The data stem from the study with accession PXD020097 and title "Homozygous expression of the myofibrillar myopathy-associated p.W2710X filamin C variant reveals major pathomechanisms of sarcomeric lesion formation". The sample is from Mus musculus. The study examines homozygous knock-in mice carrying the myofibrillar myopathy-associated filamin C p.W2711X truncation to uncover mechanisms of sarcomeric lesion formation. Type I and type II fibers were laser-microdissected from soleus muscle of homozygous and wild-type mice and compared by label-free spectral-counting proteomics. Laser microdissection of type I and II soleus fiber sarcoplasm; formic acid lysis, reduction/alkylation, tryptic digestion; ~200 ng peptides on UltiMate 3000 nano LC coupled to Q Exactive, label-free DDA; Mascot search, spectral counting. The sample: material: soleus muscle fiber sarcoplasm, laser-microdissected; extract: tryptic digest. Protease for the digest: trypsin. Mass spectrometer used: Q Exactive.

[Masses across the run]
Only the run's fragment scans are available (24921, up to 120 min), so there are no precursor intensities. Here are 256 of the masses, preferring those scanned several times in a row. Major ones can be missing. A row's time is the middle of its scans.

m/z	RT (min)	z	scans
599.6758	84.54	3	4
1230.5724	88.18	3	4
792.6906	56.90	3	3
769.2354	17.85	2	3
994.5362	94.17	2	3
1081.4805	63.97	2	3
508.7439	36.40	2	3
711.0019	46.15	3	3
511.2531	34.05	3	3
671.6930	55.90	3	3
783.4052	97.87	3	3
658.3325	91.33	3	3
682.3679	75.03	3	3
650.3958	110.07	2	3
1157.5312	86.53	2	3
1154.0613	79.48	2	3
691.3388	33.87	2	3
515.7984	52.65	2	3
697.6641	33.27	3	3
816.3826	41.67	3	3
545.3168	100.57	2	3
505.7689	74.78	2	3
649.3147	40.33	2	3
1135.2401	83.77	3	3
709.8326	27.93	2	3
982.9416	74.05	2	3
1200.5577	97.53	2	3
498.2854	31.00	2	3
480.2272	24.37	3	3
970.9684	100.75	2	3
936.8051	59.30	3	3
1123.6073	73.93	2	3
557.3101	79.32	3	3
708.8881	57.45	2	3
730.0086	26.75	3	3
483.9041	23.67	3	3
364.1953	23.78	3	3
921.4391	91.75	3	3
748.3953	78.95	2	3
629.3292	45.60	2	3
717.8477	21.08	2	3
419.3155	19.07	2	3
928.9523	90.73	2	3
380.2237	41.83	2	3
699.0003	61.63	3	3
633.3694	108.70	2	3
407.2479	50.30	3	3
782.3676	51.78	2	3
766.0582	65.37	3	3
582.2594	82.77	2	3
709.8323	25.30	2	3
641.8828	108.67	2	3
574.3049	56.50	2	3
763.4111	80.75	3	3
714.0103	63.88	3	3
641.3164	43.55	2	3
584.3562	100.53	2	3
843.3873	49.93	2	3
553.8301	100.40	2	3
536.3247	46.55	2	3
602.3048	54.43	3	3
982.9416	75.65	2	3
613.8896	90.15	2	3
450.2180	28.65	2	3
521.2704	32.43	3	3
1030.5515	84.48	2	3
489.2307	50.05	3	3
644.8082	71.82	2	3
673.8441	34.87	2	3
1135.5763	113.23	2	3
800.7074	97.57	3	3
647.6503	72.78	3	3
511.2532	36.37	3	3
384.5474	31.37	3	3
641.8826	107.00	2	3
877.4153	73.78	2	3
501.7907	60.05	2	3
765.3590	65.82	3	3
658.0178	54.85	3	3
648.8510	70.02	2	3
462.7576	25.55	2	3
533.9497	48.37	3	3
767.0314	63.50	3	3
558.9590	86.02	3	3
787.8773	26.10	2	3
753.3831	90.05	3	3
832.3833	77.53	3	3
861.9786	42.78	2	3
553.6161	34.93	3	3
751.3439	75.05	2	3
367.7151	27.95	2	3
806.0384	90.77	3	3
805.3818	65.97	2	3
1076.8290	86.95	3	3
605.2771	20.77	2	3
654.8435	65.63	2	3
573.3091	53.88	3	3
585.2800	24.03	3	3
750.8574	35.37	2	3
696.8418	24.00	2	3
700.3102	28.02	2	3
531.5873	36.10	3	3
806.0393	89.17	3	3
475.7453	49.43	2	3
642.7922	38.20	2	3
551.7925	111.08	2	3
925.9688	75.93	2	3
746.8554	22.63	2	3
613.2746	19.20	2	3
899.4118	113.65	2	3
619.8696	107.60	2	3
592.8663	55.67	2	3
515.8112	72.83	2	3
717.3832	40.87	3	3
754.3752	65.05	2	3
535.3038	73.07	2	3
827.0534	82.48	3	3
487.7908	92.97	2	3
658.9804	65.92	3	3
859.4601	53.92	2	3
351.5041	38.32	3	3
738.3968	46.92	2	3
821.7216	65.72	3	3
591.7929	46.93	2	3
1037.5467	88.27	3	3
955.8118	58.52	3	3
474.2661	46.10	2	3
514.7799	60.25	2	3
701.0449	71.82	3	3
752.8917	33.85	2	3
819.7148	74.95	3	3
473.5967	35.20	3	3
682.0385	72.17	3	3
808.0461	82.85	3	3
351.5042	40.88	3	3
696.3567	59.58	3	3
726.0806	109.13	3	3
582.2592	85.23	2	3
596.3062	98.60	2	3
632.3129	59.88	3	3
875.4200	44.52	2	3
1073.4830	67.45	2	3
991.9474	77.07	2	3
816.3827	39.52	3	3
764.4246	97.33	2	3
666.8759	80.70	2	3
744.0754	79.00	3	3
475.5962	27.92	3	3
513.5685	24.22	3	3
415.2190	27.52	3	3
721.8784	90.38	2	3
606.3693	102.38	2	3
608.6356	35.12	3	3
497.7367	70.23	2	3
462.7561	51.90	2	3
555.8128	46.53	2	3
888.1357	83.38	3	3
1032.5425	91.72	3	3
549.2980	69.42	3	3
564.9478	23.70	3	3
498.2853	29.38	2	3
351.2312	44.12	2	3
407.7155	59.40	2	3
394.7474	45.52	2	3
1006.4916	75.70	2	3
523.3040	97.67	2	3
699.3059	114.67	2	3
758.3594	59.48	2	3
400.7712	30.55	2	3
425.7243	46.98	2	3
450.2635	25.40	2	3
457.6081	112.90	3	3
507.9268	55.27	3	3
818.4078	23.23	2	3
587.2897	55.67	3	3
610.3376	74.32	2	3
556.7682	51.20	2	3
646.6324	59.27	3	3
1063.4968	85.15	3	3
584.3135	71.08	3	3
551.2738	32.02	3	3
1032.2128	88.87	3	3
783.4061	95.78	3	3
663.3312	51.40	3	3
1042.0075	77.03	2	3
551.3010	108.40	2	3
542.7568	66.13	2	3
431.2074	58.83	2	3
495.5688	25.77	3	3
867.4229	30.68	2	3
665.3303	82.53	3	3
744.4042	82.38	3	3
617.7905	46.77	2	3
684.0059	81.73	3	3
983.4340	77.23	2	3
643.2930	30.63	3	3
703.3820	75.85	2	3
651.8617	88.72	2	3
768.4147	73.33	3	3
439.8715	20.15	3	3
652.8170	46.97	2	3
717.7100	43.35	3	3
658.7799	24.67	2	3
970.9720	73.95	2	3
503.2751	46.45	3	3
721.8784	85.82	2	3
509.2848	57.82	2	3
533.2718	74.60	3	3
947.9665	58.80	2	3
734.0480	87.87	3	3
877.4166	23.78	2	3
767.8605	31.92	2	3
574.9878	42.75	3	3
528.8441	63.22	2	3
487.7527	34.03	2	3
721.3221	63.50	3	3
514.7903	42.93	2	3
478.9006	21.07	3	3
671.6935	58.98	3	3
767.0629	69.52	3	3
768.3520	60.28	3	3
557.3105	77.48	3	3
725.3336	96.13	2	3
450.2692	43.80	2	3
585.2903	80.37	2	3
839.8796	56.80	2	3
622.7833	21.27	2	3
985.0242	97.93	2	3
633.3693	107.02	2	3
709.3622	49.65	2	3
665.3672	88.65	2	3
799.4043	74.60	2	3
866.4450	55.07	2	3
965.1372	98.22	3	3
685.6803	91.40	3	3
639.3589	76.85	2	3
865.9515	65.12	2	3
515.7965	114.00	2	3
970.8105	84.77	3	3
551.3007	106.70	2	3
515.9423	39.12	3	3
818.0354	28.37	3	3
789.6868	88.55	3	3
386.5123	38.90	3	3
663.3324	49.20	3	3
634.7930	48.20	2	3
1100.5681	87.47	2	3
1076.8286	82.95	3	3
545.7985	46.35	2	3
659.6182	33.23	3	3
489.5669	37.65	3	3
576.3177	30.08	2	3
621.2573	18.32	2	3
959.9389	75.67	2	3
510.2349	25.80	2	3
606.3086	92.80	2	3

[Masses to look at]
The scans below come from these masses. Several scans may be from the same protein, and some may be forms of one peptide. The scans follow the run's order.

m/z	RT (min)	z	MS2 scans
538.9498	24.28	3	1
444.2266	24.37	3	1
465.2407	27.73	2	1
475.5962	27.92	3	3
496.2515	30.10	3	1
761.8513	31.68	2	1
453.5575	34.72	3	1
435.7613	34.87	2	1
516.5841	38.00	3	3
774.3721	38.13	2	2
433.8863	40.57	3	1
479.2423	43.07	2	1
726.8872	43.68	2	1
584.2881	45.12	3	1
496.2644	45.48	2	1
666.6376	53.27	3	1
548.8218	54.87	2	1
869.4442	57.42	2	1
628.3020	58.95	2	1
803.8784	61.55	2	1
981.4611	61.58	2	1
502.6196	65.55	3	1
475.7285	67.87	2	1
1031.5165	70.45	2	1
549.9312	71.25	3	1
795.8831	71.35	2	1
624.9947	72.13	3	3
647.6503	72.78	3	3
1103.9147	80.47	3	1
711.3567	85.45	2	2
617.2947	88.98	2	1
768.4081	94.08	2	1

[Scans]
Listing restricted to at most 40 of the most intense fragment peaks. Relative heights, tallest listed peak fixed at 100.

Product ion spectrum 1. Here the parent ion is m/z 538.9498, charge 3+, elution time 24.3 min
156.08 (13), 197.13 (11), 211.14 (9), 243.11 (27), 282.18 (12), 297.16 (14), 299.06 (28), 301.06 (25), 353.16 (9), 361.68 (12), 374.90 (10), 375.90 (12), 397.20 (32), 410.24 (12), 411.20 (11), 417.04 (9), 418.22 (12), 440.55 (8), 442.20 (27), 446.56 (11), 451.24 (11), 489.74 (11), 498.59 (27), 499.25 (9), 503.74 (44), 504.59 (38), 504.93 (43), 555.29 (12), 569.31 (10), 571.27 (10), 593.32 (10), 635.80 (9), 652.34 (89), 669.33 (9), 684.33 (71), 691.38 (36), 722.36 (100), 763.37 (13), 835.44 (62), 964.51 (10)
Peak labels: 156.08 -> y1 | 211.14 -> PL internal | 243.11 -> y2 | 282.18 -> PLA internal | 297.16 -> b6^2 | 353.16 -> y3-H2O | 361.68 -> b7^2 | 410.24 -> QPLA internal | 418.22 -> b8^2 | 442.20 -> y4 | 451.24 -> b4 | 555.29 -> y5 | 593.32 -> b6 | 652.34 -> y6 | 722.36 -> b7 | 763.37 -> y7-NH3 | 835.44 -> b8
Assignment: KGQHAAEIQPLAQSH
Confidence: almost certain

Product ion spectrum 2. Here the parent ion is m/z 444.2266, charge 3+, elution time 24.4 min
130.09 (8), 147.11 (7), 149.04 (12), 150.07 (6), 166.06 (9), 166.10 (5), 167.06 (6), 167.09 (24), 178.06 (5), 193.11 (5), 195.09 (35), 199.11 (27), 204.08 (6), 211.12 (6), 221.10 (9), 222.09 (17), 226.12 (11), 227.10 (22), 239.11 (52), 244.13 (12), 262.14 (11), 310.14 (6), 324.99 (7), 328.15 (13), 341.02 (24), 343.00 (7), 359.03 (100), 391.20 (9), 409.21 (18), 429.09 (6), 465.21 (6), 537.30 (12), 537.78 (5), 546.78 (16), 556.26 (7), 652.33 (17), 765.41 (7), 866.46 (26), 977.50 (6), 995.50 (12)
Peak labels: 130.09 -> y1-NH3 | 147.11 -> y1 | 211.12 -> a2 | 221.10 -> b2-H2O | 239.11 -> b2 | 244.13 -> y2-H2O | 262.14 -> y2 | 310.14 -> PET-H2O internal | 328.15 -> PET internal | 391.20 -> y3-H2O | 409.21 -> y3 | 465.21 -> b4 | 537.30 -> y4 | 537.78 -> y9-H2O^2 | 546.78 -> y9^2 | 556.26 -> PETLD internal | 652.33 -> y5 | 765.41 -> y6 | 866.46 -> y7 | 977.50 -> y8-H2O | 995.50 -> y8
Assignment: THPETLDKFDK
Confidence: almost certain

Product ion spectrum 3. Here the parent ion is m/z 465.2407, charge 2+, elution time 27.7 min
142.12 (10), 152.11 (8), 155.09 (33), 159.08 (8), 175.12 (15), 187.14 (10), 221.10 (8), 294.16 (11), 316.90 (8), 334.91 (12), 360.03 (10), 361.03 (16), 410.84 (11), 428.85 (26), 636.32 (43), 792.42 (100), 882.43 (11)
Peak labels: none made
Assignment: not identified

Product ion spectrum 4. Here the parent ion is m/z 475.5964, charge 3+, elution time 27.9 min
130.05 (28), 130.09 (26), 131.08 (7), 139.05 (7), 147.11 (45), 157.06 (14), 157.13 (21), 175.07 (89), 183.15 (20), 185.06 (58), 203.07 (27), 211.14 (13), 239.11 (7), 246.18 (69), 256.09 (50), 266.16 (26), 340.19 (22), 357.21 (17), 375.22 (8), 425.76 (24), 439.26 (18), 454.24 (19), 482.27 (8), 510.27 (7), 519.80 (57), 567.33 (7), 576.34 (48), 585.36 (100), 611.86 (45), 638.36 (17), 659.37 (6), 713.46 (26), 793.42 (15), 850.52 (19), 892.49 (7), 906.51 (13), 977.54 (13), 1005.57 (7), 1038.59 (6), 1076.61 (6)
Peak labels: 130.09 -> y1-NH3 | 147.11 -> y1 | 175.07 -> a2 | 183.15 -> PI-CO internal | 185.06 -> b2-H2O | 203.07 -> b2 | 211.14 -> PI internal | 239.11 -> TH internal | 246.18 -> y2 | 256.09 -> b3-H2O | 266.16 -> HK internal | 340.19 -> PIE internal | 357.21 -> y3-H2O | 375.22 -> y3 | 425.76 -> y7^2 | 439.26 -> PIEV internal | 454.24 -> STHK internal | 519.80 -> y9^2 | 576.34 -> y10^2 | 585.36 -> y5 | 611.86 -> y11^2 | 713.46 -> y6 | 850.52 -> y7 | 1038.59 -> y9
Assignment: DSALSTHKPIEVK
Confidence: almost certain

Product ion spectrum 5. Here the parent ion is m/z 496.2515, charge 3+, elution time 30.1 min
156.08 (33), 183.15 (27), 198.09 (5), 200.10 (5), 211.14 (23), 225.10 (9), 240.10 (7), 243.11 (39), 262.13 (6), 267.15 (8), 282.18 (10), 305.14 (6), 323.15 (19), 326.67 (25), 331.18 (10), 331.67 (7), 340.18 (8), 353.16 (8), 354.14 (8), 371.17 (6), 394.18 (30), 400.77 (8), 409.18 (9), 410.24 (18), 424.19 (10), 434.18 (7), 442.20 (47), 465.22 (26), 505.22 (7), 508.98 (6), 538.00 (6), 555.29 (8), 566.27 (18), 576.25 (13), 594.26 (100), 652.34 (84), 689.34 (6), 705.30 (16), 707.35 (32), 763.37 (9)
Relative to scan 1, this peptide measures about 128.09 Da lighter. The peaks in common include that scan's y1, y2, y4, y5 and y6. Shifted by that mass: that scan's b4 to 323.15 (b3 here), b6 to 465.22 (b5 here), b7 to 594.26 (b6 here), b8 to 707.35 (b7 here).
Peak labels: 156.08 -> y1 | 183.15 -> PL-CO internal | 200.10 -> AQ internal | 211.14 -> PL internal | 225.10 -> y2-H2O | 243.11 -> y2 | 282.18 -> PLA internal | 305.14 -> b3-H2O | 323.15 -> b3 | 326.67 -> y6^2 | 353.16 -> y3-H2O | 354.14 -> y3-NH3 | 371.17 -> y3 | 394.18 -> b4 | 409.18 -> HAAE internal | 410.24 -> QPLA internal | 424.19 -> y4-H2O | 442.20 -> y4 | 465.22 -> b5 | 555.29 -> y5 | 566.27 -> a6 | 576.25 -> b6-H2O | 594.26 -> b6 | 652.34 -> y6 | 689.34 -> b7-H2O | 707.35 -> b7 | 763.37 -> y7-NH3
Assignment: GQHAAEIQPLAQSH
Confidence: almost certain

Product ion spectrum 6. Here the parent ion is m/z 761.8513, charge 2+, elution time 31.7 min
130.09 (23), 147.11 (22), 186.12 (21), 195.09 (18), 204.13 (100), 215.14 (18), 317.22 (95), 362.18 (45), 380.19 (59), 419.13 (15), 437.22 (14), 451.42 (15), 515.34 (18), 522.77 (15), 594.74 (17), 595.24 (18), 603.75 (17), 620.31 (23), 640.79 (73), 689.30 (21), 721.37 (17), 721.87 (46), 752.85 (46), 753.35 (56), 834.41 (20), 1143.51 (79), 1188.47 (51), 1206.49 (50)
Peak labels: 130.09 -> y1-NH3 | 147.11 -> y1 | 186.12 -> y2-H2O | 195.09 -> HG internal | 204.13 -> y2 | 215.14 -> a2 | 317.22 -> y3 | 362.18 -> b3-H2O | 380.19 -> b3 | 419.13 -> DGMD internal | 437.22 -> b4 | 594.74 -> b11-H2O^2 | 595.24 -> b11-H2O^2 isotope | 603.75 -> b11^2 | 620.31 -> y6 | 640.79 -> y12^2 | 689.30 -> b6 | 752.85 -> prec-H2O^2 | 753.35 -> prec-H2O^2 isotope | 834.41 -> y8 | 1143.51 -> y11 | 1188.47 -> b11-H2O | 1206.49 -> b11
Assignment: EIHGHDVDGMDLGK
Confidence: almost certain

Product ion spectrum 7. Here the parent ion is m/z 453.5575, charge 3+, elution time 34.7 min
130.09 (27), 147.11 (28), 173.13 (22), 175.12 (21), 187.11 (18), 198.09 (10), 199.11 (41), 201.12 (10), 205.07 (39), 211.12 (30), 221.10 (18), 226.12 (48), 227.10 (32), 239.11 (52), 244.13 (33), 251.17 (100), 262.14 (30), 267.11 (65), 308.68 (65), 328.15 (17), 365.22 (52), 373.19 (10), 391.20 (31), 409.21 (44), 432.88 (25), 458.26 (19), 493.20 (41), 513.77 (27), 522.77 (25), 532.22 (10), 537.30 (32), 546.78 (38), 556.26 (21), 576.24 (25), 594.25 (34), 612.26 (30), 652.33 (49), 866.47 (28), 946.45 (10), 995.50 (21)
Relative to scan 2, the neutral mass is about 27.99 Da heavier. Recurring here: scan 2's y1, y2, y3, y4, y5, y7, y8 and y9^2. Moved by the same mass: scan 2's b2 to 267.11, b4 to 493.20.
Peak labels: 130.09 -> y1-NH3 | 147.11 -> y1 | 199.11 -> PE-CO internal | 227.10 -> PE internal | 239.11 -> a2 | 244.13 -> y2-H2O | 262.14 -> y2 | 267.11 -> b2 | 328.15 -> PET internal | 391.20 -> y3-H2O | 409.21 -> y3 | 493.20 -> b4 | 537.30 -> y4 | 546.78 -> y9^2 | 556.26 -> PETLD internal | 576.24 -> b5-H2O | 594.25 -> b5 | 652.33 -> y5 | 866.47 -> y7 | 995.50 -> y8
Assignment: [Formyl]-THPETLDKFDK
Confidence: more likely than not
Competing matches: T[Formyl]HPETLDKFDK (less likely)
Same sequence; the site is what is uncertain.

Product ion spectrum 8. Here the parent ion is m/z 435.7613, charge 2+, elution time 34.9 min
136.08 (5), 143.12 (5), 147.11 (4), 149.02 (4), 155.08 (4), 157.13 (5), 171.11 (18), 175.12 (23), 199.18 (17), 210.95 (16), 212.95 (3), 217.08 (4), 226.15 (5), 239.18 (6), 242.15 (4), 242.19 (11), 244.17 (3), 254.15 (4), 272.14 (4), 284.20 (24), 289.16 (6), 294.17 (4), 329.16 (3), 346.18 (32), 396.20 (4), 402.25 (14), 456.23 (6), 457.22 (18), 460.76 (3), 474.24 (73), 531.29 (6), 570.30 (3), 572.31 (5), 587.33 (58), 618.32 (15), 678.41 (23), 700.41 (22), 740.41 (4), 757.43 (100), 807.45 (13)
Peak labels: 143.12 -> a2 | 171.11 -> b2 | 175.12 -> y1 | 242.15 -> IQ internal | 272.14 -> y2-NH3 | 284.20 -> b3 | 289.16 -> y2 | 294.17 -> y5^2 | 329.16 -> y3-NH3 | 346.18 -> y3 | 456.23 -> y4-H2O | 457.22 -> y4-NH3 | 474.24 -> y4 | 570.30 -> y5-NH3 | 587.33 -> y5 | 700.41 -> y6 | 740.41 -> y7-NH3 | 757.43 -> y7
Assignment: IGLIQGNR
Confidence: almost certain

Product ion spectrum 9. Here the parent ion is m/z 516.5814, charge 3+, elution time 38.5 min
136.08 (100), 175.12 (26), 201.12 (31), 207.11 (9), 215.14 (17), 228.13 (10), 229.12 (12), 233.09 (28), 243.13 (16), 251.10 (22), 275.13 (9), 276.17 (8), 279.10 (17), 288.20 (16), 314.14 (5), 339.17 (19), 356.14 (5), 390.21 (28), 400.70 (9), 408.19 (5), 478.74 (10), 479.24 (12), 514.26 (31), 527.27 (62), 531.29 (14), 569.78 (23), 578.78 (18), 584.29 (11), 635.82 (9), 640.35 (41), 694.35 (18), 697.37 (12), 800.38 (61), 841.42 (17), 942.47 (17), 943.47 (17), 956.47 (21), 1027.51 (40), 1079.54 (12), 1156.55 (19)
Peak labels: 136.08 -> immonium Y | 175.12 -> y1 | 201.12 -> DI-CO internal | 215.14 -> IE-CO internal | 228.13 -> AK[Formyl] internal | 229.12 -> DI internal | 243.13 -> IE internal | 251.10 -> a2 | 276.17 -> y2 | 279.10 -> b2 | 390.21 -> y3 | 400.70 -> y6^2 | 478.74 -> y7^2 | 479.24 -> y7^2 isotope | 514.26 -> y8^2 | 527.27 -> y4 | 569.78 -> y9-H2O^2 | 578.78 -> y9^2 | 640.35 -> y5 | 800.38 -> y6 | 956.47 -> y7 | 1027.51 -> y8 | 1156.55 -> y9
Assignment: YDIEAK[Formyl]C[Carbamidomethyl]LHNTR
Confidence: highly likely

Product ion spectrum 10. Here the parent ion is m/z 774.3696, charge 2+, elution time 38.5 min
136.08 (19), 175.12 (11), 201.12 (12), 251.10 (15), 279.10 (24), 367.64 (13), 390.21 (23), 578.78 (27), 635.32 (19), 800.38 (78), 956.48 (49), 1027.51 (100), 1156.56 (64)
Same neutral mass as scan 9, at another charge and at about the same time. The peaks in common include scan 9's b2, y1, y3, y6, y7, y8, y9 and y9^2.
Peak labels: 136.08 -> immonium Y | 175.12 -> y1 | 251.10 -> a2 | 279.10 -> b2 | 390.21 -> y3 | 578.78 -> y9^2 | 635.32 -> y10^2 | 800.38 -> y6 | 956.48 -> y7 | 1027.51 -> y8 | 1156.56 -> y9
Assignment: YDIEAK[Formyl]C[Carbamidomethyl]LHNTR
Confidence: highly likely

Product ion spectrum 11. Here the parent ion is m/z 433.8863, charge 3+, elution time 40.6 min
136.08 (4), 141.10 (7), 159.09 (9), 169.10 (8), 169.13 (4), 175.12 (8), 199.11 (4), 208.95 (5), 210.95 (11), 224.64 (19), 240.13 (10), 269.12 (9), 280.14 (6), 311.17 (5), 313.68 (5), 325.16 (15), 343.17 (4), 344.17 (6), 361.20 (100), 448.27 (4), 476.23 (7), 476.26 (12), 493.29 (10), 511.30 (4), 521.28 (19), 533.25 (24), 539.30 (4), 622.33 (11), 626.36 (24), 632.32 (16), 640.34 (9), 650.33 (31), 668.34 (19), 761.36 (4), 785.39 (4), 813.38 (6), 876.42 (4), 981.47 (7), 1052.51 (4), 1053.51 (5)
Peak labels: 159.09 -> immonium W | 175.12 -> y1 | 325.16 -> b2-H2O | 343.17 -> b2 | 344.17 -> y2-NH3 | 361.20 -> y2 | 476.23 -> y3 | 511.30 -> a4 | 521.28 -> b4-H2O | 533.25 -> y4 | 539.30 -> b4 | 632.32 -> y5 | 640.34 -> a5 | 650.33 -> b5-H2O | 668.34 -> b5 | 761.36 -> y6
Assignment: [Carbamidomethyl]-ERPVEVGDWR
Confidence: more likely than not
Competing matches: E[Carbamidomethyl]RPVEVGDWR (less likely)
Same sequence; the site is what is uncertain.

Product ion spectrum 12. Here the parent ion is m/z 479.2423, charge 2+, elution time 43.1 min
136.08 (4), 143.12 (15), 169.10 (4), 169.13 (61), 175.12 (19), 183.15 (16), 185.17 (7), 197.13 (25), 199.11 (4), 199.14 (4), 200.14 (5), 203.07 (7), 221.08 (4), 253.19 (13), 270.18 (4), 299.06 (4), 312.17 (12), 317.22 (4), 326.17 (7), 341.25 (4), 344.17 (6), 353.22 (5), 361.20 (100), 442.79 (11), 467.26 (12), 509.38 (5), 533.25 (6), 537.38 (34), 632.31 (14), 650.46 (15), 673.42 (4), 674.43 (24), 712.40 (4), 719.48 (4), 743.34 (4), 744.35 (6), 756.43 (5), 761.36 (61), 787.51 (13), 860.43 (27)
Peak labels: 169.13 -> a2 | 175.12 -> y1 | 197.13 -> b2 | 326.17 -> b3 | 344.17 -> y2-NH3 | 361.20 -> y2 | 533.25 -> y4 | 632.31 -> y5 | 743.34 -> y6-H2O | 761.36 -> y6 | 860.43 -> y7
Assignment: PVEVGDWR
Confidence: almost certain

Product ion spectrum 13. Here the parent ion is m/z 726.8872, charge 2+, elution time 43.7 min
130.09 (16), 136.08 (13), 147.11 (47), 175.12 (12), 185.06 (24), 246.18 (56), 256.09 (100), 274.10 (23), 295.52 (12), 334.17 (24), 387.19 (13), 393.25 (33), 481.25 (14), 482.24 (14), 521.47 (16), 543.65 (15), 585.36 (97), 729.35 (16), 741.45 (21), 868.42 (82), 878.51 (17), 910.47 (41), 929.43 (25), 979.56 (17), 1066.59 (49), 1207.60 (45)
Compared with scan 4, this peptide measures about 27.99 Da heavier. Shared peaks include scan 4's y1, y2 and y5. Moved by the same mass: that scan's y6 to 741.45, y7 to 878.51, y9 to 1066.59.
Peak labels: 130.09 -> y1-NH3 | 147.11 -> y1 | 185.06 -> b2-H2O | 246.18 -> y2 | 256.09 -> b3-H2O | 274.10 -> b3 | 387.19 -> b4 | 482.24 -> STHK[Formyl] internal | 585.36 -> y5 | 741.45 -> y6 | 868.42 -> b8 | 878.51 -> y7 | 979.56 -> y8 | 1066.59 -> y9 | 1207.60 -> b11
Assignment: DSALSTHK[Formyl]PIEVK
Confidence: highly likely

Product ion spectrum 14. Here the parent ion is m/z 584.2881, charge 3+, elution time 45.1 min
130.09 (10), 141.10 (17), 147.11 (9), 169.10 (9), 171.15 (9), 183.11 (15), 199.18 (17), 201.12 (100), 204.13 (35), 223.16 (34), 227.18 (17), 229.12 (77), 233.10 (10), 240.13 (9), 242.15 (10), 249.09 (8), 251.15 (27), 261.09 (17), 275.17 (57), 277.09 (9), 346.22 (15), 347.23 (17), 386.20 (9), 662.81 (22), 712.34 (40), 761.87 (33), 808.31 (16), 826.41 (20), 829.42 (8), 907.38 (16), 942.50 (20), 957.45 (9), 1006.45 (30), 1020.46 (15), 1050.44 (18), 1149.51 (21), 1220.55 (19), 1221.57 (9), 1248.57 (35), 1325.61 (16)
Peak labels: 201.12 -> a2 | 204.13 -> y1 | 229.12 -> b2 | 275.17 -> y2 | 386.20 -> y3-H2O | 662.81 -> y10^2 | 712.34 -> y11^2 | 761.87 -> y12^2
Assignment: VEVVDEERYDIEAK[Carbamidomethyl]
Confidence: less likely
Competing matches: VEVVDEERYDIE[Carbamidomethyl]AK (less likely)
Same sequence; the site is what is uncertain.

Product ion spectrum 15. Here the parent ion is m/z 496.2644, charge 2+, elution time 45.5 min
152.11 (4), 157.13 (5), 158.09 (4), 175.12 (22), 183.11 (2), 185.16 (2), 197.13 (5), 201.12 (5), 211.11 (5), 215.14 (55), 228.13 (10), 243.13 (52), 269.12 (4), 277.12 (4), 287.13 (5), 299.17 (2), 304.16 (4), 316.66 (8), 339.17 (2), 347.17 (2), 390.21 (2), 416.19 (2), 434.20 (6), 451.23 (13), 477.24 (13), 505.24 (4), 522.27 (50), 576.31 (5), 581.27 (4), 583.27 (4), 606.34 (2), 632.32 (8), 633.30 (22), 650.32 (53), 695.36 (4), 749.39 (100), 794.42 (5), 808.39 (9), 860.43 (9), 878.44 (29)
Peak labels: 158.09 -> y1-NH3 | 175.12 -> y1 | 215.14 -> a2 | 228.13 -> VQ internal | 243.13 -> b2 | 277.12 -> FE internal | 287.13 -> y2-NH3 | 299.17 -> VQA internal | 304.16 -> y2 | 316.66 -> y5-H2O^2 | 347.17 -> QAF internal | 434.20 -> y3-NH3 | 451.23 -> y3 | 505.24 -> y4-NH3 | 522.27 -> y4 | 632.32 -> y5-H2O | 633.30 -> y5-NH3 | 650.32 -> y5 | 749.39 -> y6 | 860.43 -> y7-H2O | 878.44 -> y7
Assignment: LEVQAFER
Confidence: almost certain

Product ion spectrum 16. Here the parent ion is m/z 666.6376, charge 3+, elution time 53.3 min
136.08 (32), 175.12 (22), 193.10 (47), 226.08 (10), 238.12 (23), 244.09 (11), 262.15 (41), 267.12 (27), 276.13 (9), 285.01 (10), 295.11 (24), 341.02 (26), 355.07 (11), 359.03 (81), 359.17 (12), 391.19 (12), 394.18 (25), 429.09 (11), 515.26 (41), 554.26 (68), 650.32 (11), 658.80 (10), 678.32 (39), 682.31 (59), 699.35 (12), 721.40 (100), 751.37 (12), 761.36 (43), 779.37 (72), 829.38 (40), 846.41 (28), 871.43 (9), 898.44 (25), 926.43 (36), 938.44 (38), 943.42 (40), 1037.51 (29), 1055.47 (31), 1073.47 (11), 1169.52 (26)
Peak labels: 136.08 -> immonium Y | 175.12 -> y1 | 226.08 -> EN-H2O internal | 244.09 -> EN internal | 262.15 -> y2 | 276.13 -> FQ internal | 359.17 -> b3 | 391.19 -> y3 | 515.26 -> b4 | 554.26 -> y4 | 650.32 -> a5 | 658.80 -> b10^2 | 678.32 -> b5 | 682.31 -> y5 | 751.37 -> a6 | 761.36 -> b6-H2O | 779.37 -> b6 | 829.38 -> y6 | 898.44 -> a7 | 926.43 -> b7 | 943.42 -> y7 | 1055.47 -> b8 | 1169.52 -> b9
Assignment: RSDK[Formyl]YTFENFQYESR
Confidence: highly likely

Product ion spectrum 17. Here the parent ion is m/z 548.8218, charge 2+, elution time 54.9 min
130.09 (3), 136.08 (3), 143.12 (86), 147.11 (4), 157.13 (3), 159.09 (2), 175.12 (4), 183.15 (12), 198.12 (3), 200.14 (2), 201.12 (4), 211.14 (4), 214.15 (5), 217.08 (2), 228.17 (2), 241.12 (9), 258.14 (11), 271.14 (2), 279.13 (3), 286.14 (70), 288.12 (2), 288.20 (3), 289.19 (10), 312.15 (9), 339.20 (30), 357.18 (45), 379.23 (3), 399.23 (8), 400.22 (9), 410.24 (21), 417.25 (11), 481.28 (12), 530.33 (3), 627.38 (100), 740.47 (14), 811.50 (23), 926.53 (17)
Peak labels: 143.12 -> a2 | 175.12 -> y1 | 183.15 -> IP-CO internal | 211.14 -> IP internal | 214.15 -> a3 | 288.20 -> y2 | 357.18 -> b4 | 399.23 -> y3-H2O | 400.22 -> y3-NH3 | 417.25 -> y3 | 627.38 -> y5 | 740.47 -> y6 | 926.53 -> y8
Assignment: LGADIIPELR
Confidence: about even
Competing matches: LGDAIIPELR (less likely); LGADIPIELR (less likely)
These differ by one swap of neighbours.

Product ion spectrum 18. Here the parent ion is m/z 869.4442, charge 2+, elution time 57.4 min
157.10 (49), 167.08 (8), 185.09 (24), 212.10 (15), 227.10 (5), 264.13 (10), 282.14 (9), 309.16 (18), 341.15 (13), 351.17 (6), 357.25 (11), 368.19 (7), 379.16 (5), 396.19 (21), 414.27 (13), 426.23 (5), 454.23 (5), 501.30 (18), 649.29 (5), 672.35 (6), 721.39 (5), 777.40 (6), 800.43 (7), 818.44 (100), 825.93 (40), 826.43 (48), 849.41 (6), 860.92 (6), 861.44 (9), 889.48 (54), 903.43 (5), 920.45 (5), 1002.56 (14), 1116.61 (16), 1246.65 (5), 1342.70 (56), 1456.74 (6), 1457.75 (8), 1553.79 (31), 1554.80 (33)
Peak labels: 157.10 -> a2 | 167.08 -> b2-H2O | 185.09 -> b2 | 212.10 -> PN internal | 227.10 -> PE internal | 264.13 -> b3-H2O | 282.14 -> b3 | 309.16 -> PPN internal | 341.15 -> NPE internal | 357.25 -> y3 | 368.19 -> a4 | 379.16 -> b4-NH3 | 396.19 -> b4 | 414.27 -> y4 | 454.23 -> PENI internal | 501.30 -> y5 | 649.29 -> PPNPEN internal | 721.39 -> y7 | 777.40 -> y15^2 | 800.43 -> y8-H2O | 818.44 -> y8 | 825.93 -> y16^2 | 826.43 -> y16^2 isotope | 849.41 -> b8 | 860.92 -> prec-NH3^2 | 889.48 -> y9 | 920.45 -> b9 | 1002.56 -> y10 | 1116.61 -> y11 | 1342.70 -> y13 | 1456.74 -> y14 | 1457.75 -> y14 isotope | 1553.79 -> y15 | 1554.80 -> y15 isotope
Assignment: SPPNPENIAPGYSGPLK
Confidence: almost certain

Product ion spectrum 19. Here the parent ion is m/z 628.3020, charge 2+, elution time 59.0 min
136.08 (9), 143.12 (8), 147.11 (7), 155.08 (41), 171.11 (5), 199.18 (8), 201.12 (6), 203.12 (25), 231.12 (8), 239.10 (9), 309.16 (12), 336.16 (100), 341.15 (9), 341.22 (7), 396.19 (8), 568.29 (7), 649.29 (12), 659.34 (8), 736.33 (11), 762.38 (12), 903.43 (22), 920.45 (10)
Against scan 18, the neutral mass is about 482.28 Da lighter. The peaks in common include that scan's b4 and b9. Shifted by that mass: that scan's y7 to 239.10 (y2 here), y8 to 336.16 (y3 here).
Peak labels: 136.08 -> immonium Y | 155.08 -> PG internal | 239.10 -> y2 | 309.16 -> PPN internal | 336.16 -> y3 | 341.15 -> NPE internal | 396.19 -> b4 | 649.29 -> PPNPEN internal | 736.33 -> b7 | 903.43 -> b9-NH3 | 920.45 -> b9
Assignment: SPPNPENIAPGY
Confidence: highly likely

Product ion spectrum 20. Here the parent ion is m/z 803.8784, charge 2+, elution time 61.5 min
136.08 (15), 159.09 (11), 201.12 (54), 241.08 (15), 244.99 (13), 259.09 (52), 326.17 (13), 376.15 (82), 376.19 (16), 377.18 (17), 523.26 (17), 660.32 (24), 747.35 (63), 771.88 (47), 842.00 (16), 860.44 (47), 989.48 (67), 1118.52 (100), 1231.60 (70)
Peak labels: 201.12 -> a2 | 241.08 -> EE-H2O internal | 259.09 -> EE internal | 376.15 -> b3 | 376.19 -> y3 | 523.26 -> y4 | 660.32 -> y5 | 747.35 -> y6 | 771.88 -> prec-CH4SO^2 | 860.44 -> y7 | 989.48 -> y8 | 1118.52 -> y9 | 1231.60 -> y10
Assignment: DIM[Oxidation]IEELSHFSNR
Confidence: almost certain

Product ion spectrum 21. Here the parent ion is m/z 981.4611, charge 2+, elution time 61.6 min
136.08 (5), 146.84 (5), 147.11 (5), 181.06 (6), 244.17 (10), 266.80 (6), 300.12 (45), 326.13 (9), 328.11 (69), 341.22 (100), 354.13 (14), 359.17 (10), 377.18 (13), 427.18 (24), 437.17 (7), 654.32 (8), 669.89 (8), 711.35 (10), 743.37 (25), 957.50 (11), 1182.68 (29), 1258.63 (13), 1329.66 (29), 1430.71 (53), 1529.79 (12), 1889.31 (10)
Peak labels: none made
Assignment: not identified

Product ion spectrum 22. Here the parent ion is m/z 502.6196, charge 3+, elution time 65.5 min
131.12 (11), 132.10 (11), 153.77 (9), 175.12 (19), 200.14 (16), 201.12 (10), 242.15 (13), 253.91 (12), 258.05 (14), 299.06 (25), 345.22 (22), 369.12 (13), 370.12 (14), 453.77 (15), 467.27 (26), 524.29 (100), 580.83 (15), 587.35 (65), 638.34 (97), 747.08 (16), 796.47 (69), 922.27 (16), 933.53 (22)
Peak labels: 132.10 -> y1 | 242.15 -> b2 | 467.27 -> b8^2 | 524.29 -> b9^2 | 580.83 -> b10^2 | 638.34 -> b11^2 | 796.47 -> b7 | 933.53 -> b8
Assignment: IQVRLGEHNIDVL
Confidence: more likely than not
Competing matches: LQVRLGEHNIDVL (less likely)
Leucine and isoleucine cannot be told apart here.

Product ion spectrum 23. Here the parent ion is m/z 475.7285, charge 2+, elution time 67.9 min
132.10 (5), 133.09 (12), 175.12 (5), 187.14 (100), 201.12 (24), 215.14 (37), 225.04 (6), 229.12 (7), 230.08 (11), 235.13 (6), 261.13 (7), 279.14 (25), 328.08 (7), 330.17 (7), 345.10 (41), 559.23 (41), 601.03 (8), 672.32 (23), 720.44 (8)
Peak labels: 132.10 -> y1 | 187.14 -> a2 | 201.12 -> LD-CO internal | 215.14 -> b2 | 229.12 -> LD internal | 230.08 -> DN internal | 261.13 -> y2-H2O | 279.14 -> y2 | 330.17 -> b3 | 345.10 -> DND internal | 559.23 -> b5 | 672.32 -> b6
Assignment: TLDNDIM[Oxidation]L
Confidence: almost certain

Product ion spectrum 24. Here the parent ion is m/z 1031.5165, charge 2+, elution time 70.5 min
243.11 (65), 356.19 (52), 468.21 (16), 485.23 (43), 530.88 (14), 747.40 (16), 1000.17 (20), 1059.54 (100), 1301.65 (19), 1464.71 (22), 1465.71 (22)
Peak labels: 243.11 -> b2 | 356.19 -> b3 | 468.21 -> b4-NH3 | 485.23 -> b4 | 747.40 -> y7 | 1059.54 -> y10 | 1301.65 -> y12 | 1464.71 -> y13 | 1465.71 -> y13 isotope
Assignment: NQLEIYNQPSQAGPFDIK
Confidence: highly likely

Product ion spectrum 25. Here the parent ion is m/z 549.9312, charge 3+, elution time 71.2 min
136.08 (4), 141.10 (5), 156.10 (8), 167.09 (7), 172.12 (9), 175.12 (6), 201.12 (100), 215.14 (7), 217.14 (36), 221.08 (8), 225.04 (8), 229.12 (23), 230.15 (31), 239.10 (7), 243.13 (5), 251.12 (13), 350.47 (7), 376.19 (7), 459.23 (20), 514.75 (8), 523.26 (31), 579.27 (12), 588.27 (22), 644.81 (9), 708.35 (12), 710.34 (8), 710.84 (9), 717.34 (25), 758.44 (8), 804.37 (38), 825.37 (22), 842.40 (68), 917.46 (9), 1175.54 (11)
Peak labels: 175.12 -> y1 | 201.12 -> a2 | 215.14 -> IE-CO internal | 229.12 -> b2 | 243.13 -> IE internal | 376.19 -> y3 | 459.23 -> y7^2 | 514.75 -> y8-H2O^2 | 523.26 -> y4 | 579.27 -> y9-H2O^2 | 588.27 -> y9^2 | 644.81 -> y10^2 | 710.34 -> y11^2 | 710.84 -> y11^2 isotope | 717.34 -> y5 | 804.37 -> y6 | 917.46 -> y7 | 1175.54 -> y9
Assignment: DIMIEELSH[Carbamidomethyl]FSNR
Confidence: highly likely

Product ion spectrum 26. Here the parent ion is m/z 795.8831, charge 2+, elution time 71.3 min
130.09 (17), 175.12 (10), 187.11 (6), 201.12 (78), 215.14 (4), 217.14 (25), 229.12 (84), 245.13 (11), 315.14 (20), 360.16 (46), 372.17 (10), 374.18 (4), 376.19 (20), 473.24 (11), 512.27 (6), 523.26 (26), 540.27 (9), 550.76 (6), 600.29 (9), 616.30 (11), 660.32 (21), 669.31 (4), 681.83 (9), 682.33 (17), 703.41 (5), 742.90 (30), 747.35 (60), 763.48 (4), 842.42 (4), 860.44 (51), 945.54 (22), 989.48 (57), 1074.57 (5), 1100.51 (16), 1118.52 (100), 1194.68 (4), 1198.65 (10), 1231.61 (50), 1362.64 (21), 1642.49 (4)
Against scan 25, the neutral mass is about 57.02 Da lighter. The peaks in common include scan 25's b2, y1, y3 and y4. Shifted by that mass, divided by the ion's charge: that scan's y5 to 660.32, y6 to 747.35, y7 to 860.44, y9 to 1118.52, y10^2 to 616.30.
Peak labels: 175.12 -> y1 | 201.12 -> a2 | 217.14 -> IM-CO internal | 229.12 -> b2 | 245.13 -> IM internal | 360.16 -> b3 | 372.17 -> IEE internal | 374.18 -> y6^2 | 376.19 -> y3 | 473.24 -> b4 | 523.26 -> y4 | 550.76 -> y9-H2O^2 | 616.30 -> y10^2 | 660.32 -> y5 | 681.83 -> y11^2 | 747.35 -> y6 | 842.42 -> y7-H2O | 860.44 -> y7 | 989.48 -> y8 | 1100.51 -> y9-H2O | 1118.52 -> y9 | 1231.61 -> y10 | 1362.64 -> y11
Assignment: DIMIEELSHFSNR
Confidence: almost certain

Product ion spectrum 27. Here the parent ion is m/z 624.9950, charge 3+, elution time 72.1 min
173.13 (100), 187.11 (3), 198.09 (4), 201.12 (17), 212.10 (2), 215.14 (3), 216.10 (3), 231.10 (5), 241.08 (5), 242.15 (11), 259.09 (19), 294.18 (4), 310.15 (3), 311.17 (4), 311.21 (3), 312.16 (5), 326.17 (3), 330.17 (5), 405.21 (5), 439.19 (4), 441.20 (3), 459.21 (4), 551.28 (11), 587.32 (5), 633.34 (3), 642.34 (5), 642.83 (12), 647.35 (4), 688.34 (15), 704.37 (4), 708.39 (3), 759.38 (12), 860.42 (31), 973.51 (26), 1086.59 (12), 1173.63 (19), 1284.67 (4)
Peak labels: none made
Assignment: no peptide assigned

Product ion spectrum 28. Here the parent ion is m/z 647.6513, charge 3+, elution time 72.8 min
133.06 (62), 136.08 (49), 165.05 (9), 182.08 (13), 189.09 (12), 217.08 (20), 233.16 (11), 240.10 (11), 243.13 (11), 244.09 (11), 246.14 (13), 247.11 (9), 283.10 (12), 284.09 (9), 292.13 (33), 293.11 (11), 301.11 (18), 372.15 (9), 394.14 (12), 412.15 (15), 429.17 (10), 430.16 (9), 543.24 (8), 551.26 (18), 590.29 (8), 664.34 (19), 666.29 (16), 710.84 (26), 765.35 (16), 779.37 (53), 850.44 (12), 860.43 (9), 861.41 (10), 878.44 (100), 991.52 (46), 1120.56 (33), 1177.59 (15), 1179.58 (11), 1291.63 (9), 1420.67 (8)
Peak labels: 133.06 -> y1 | 243.13 -> LE internal | 244.09 -> NE internal | 246.14 -> y2 | 283.10 -> EGN-H2O internal | 301.11 -> EGN internal | 372.15 -> NEQ internal | 429.17 -> GNEQ internal | 430.16 -> EGNE internal | 551.26 -> b5 | 664.34 -> b6 | 710.84 -> b13^2 | 779.37 -> b7 | 850.44 -> a8 | 860.43 -> b8-H2O | 861.41 -> b8-NH3 | 878.44 -> b8 | 991.52 -> b9 | 1120.56 -> b10 | 1177.59 -> b11 | 1291.63 -> b12 | 1420.67 -> b13
Assignment: LGEHNIDVLEGNEQFIN
Confidence: almost certain

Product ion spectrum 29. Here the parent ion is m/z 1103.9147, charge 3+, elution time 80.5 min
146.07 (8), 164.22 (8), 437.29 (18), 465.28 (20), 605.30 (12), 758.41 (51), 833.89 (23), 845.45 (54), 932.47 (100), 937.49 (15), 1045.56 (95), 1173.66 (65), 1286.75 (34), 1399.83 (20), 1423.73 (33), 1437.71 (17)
Peak labels: 437.29 -> a4 | 465.28 -> b4 | 605.30 -> b11^2 | 758.41 -> y7 | 833.89 -> b15^2 | 845.45 -> y8 | 932.47 -> y9 | 937.49 -> b8 | 1045.56 -> y10 | 1173.66 -> y11 | 1286.75 -> y12 | 1399.83 -> y13 | 1437.71 -> b13
Assignment: IITHPNFNGNTLDNDIMLIKLSSPATLNSR
Confidence: highly likely

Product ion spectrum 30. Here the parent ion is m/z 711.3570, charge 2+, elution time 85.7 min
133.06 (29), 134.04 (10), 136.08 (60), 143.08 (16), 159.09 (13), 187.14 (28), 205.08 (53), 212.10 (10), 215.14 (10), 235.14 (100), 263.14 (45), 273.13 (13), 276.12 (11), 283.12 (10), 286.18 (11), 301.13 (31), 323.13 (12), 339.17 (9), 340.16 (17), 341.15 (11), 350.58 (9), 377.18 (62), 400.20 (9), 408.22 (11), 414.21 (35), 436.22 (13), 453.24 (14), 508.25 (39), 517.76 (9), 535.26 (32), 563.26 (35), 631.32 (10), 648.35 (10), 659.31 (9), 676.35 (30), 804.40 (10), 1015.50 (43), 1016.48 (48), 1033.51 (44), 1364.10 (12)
Peak labels: 134.04 -> y1 | 136.08 -> immonium Y | 143.08 -> AA internal | 159.09 -> immonium W | 187.14 -> TI-CO internal | 205.08 -> y2 | 215.14 -> TI internal | 235.14 -> a2 | 263.14 -> b2 | 273.13 -> NW-CO internal | 276.12 -> y3 | 286.18 -> TIA internal | 301.13 -> NW internal | 377.18 -> b3 | 400.20 -> VNW internal | 414.21 -> NWI internal | 535.26 -> a4 | 563.26 -> b4 | 648.35 -> a5 | 659.31 -> b5-NH3 | 676.35 -> b5 | 804.40 -> b6 | 1015.50 -> b8-H2O | 1016.48 -> b8-NH3 | 1033.51 -> b8
Assignment: YVNWIQQTIAAN[Deamidated]
Confidence: almost certain

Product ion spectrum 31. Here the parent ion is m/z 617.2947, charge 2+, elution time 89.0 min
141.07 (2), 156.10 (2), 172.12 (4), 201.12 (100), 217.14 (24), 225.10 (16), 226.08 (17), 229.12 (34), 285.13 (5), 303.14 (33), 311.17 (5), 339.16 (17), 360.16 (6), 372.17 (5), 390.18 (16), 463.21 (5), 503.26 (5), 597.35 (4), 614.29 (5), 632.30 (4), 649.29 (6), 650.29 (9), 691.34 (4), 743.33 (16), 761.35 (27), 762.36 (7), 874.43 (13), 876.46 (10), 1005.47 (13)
Against scan 26, the neutral mass is about 357.18 Da lighter. Shared peaks include scan 26's b2 and b3. Moved by the same mass: scan 26's y5 to 303.14 (y2 here), y6 to 390.18 (y3 here), y7 to 503.26 (y4 here), y8 to 632.30 (y5 here), y9 to 761.35 (y6 here).
Peak labels: 201.12 -> a2 | 225.10 -> SH internal | 229.12 -> b2 | 285.13 -> y2-H2O | 303.14 -> y2 | 360.16 -> b3 | 372.17 -> y6-H2O^2 | 390.18 -> y3 | 503.26 -> y4 | 614.29 -> y5-H2O | 632.30 -> y5 | 743.33 -> y6-H2O | 761.35 -> y6 | 874.43 -> y7 | 1005.47 -> y8
Assignment: DIMIEELSHF
Confidence: almost certain

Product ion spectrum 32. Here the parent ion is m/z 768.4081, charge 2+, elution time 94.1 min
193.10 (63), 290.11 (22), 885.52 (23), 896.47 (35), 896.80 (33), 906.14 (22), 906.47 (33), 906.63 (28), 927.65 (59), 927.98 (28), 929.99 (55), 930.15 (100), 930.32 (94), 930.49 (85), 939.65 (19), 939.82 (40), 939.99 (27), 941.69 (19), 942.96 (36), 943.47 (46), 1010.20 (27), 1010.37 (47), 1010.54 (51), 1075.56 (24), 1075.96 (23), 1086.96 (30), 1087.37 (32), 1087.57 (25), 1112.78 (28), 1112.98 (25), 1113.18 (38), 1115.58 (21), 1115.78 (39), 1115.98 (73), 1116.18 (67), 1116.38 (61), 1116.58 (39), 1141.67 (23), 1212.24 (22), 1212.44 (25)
Peak labels: none made
Assignment: no confident match

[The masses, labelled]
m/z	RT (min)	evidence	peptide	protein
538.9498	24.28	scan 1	KGQHAAEIQPLAQSH	Mb
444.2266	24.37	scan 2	THPETLDKFDK	Mb
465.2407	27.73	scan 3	unknown	-
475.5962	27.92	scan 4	DSALSTHKPIEVK	Ldb3 (or a close relative)
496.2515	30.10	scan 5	GQHAAEIQPLAQSH	Mb
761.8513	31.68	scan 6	EIHGHDVDGMDLGK	Myoz2
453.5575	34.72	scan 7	[Formyl]-THPETLDKFDK (site uncertain)	Mb
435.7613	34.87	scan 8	IGLIQGNR	Pfkm
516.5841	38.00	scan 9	YDIEAK[Formyl]C[Carbamidomethyl]LHNTR	Tnni1
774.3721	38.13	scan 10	YDIEAK[Formyl]C[Carbamidomethyl]LHNTR	Tnni1
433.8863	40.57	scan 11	[Carbamidomethyl]-ERPVEVGDWR (uncertain)	Tnni1, if the peptide is right
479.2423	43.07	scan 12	PVEVGDWR	Tnni1
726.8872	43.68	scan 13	DSALSTHK[Formyl]PIEVK	Ldb3 (or a close relative)
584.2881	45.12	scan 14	VEVVDEERYDIEAK[Carbamidomethyl] (only a guess)	Tnni1, if the peptide is right
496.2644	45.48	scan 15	LEVQAFER	Casq2
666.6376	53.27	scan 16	RSDK[Formyl]YTFENFQYESR	Myoz2
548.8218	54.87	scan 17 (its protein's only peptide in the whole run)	LGADIIPELR (only a guess)	Zmym1, if the peptide is right (rests on one peptide)
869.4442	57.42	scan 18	SPPNPENIAPGYSGPLK	Myoz2
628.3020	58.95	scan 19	SPPNPENIAPGY	Myoz2
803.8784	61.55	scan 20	DIM[Oxidation]IEELSHFSNR	Myoz2
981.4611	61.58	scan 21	unknown	-
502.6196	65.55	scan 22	IQVRLGEHNIDVL (I or L uncertain)	Trypsin (P00761) of Sus scrofa, a contaminant
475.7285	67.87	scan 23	TLDNDIM[Oxidation]L	Trypsin (P00761) of Sus scrofa, a contaminant
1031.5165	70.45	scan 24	NQLEIYNQPSQAGPFDIK	Dmd
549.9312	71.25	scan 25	DIMIEELSH[Carbamidomethyl]FSNR	Myoz2
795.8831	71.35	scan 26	DIMIEELSHFSNR	Myoz2
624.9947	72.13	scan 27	unknown	-
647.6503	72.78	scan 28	LGEHNIDVLEGNEQFIN	Trypsin (P00761) of Sus scrofa, a contaminant
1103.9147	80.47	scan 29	IITHPNFNGNTLDNDIMLIKLSSPATLNSR	Trypsin (P00761) of Sus scrofa, a contaminant
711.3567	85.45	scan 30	YVNWIQQTIAAN[Deamidated]	Trypsin (P00761) of Sus scrofa, a contaminant
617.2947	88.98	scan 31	DIMIEELSHF	Myoz2
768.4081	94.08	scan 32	unknown	-

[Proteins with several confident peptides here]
- Scans 1, 2, 5 and 7: 3 peptides of Myoglobin (Mb, P04247). These scans cover residues 36-46 and 80-94 of its 154 residues.
- Scans 6, 16, 18, 19, 20, 25, 26 and 31: 6 peptides of Myozenin-2 (Myoz2, Q9JJW5). These scans cover residues 21-34, 41-53, 64-78 and 116-132 of its 264 residues.
- Scans 9, 10 and 12: 2 peptides of Troponin I, slow skeletal muscle (Tnni1, Q9WUZ5). These scans cover residues 81-92 and 155-162 of its 187 residues. Scans 11 and 14 may belong here too.
- Scans 22, 23, 28, 29 and 30: 5 peptides of Trypsin (P00761, Sus scrofa), a common contaminant. These scans cover residues 54-74, 78-107 and 220-231 of its 231 residues.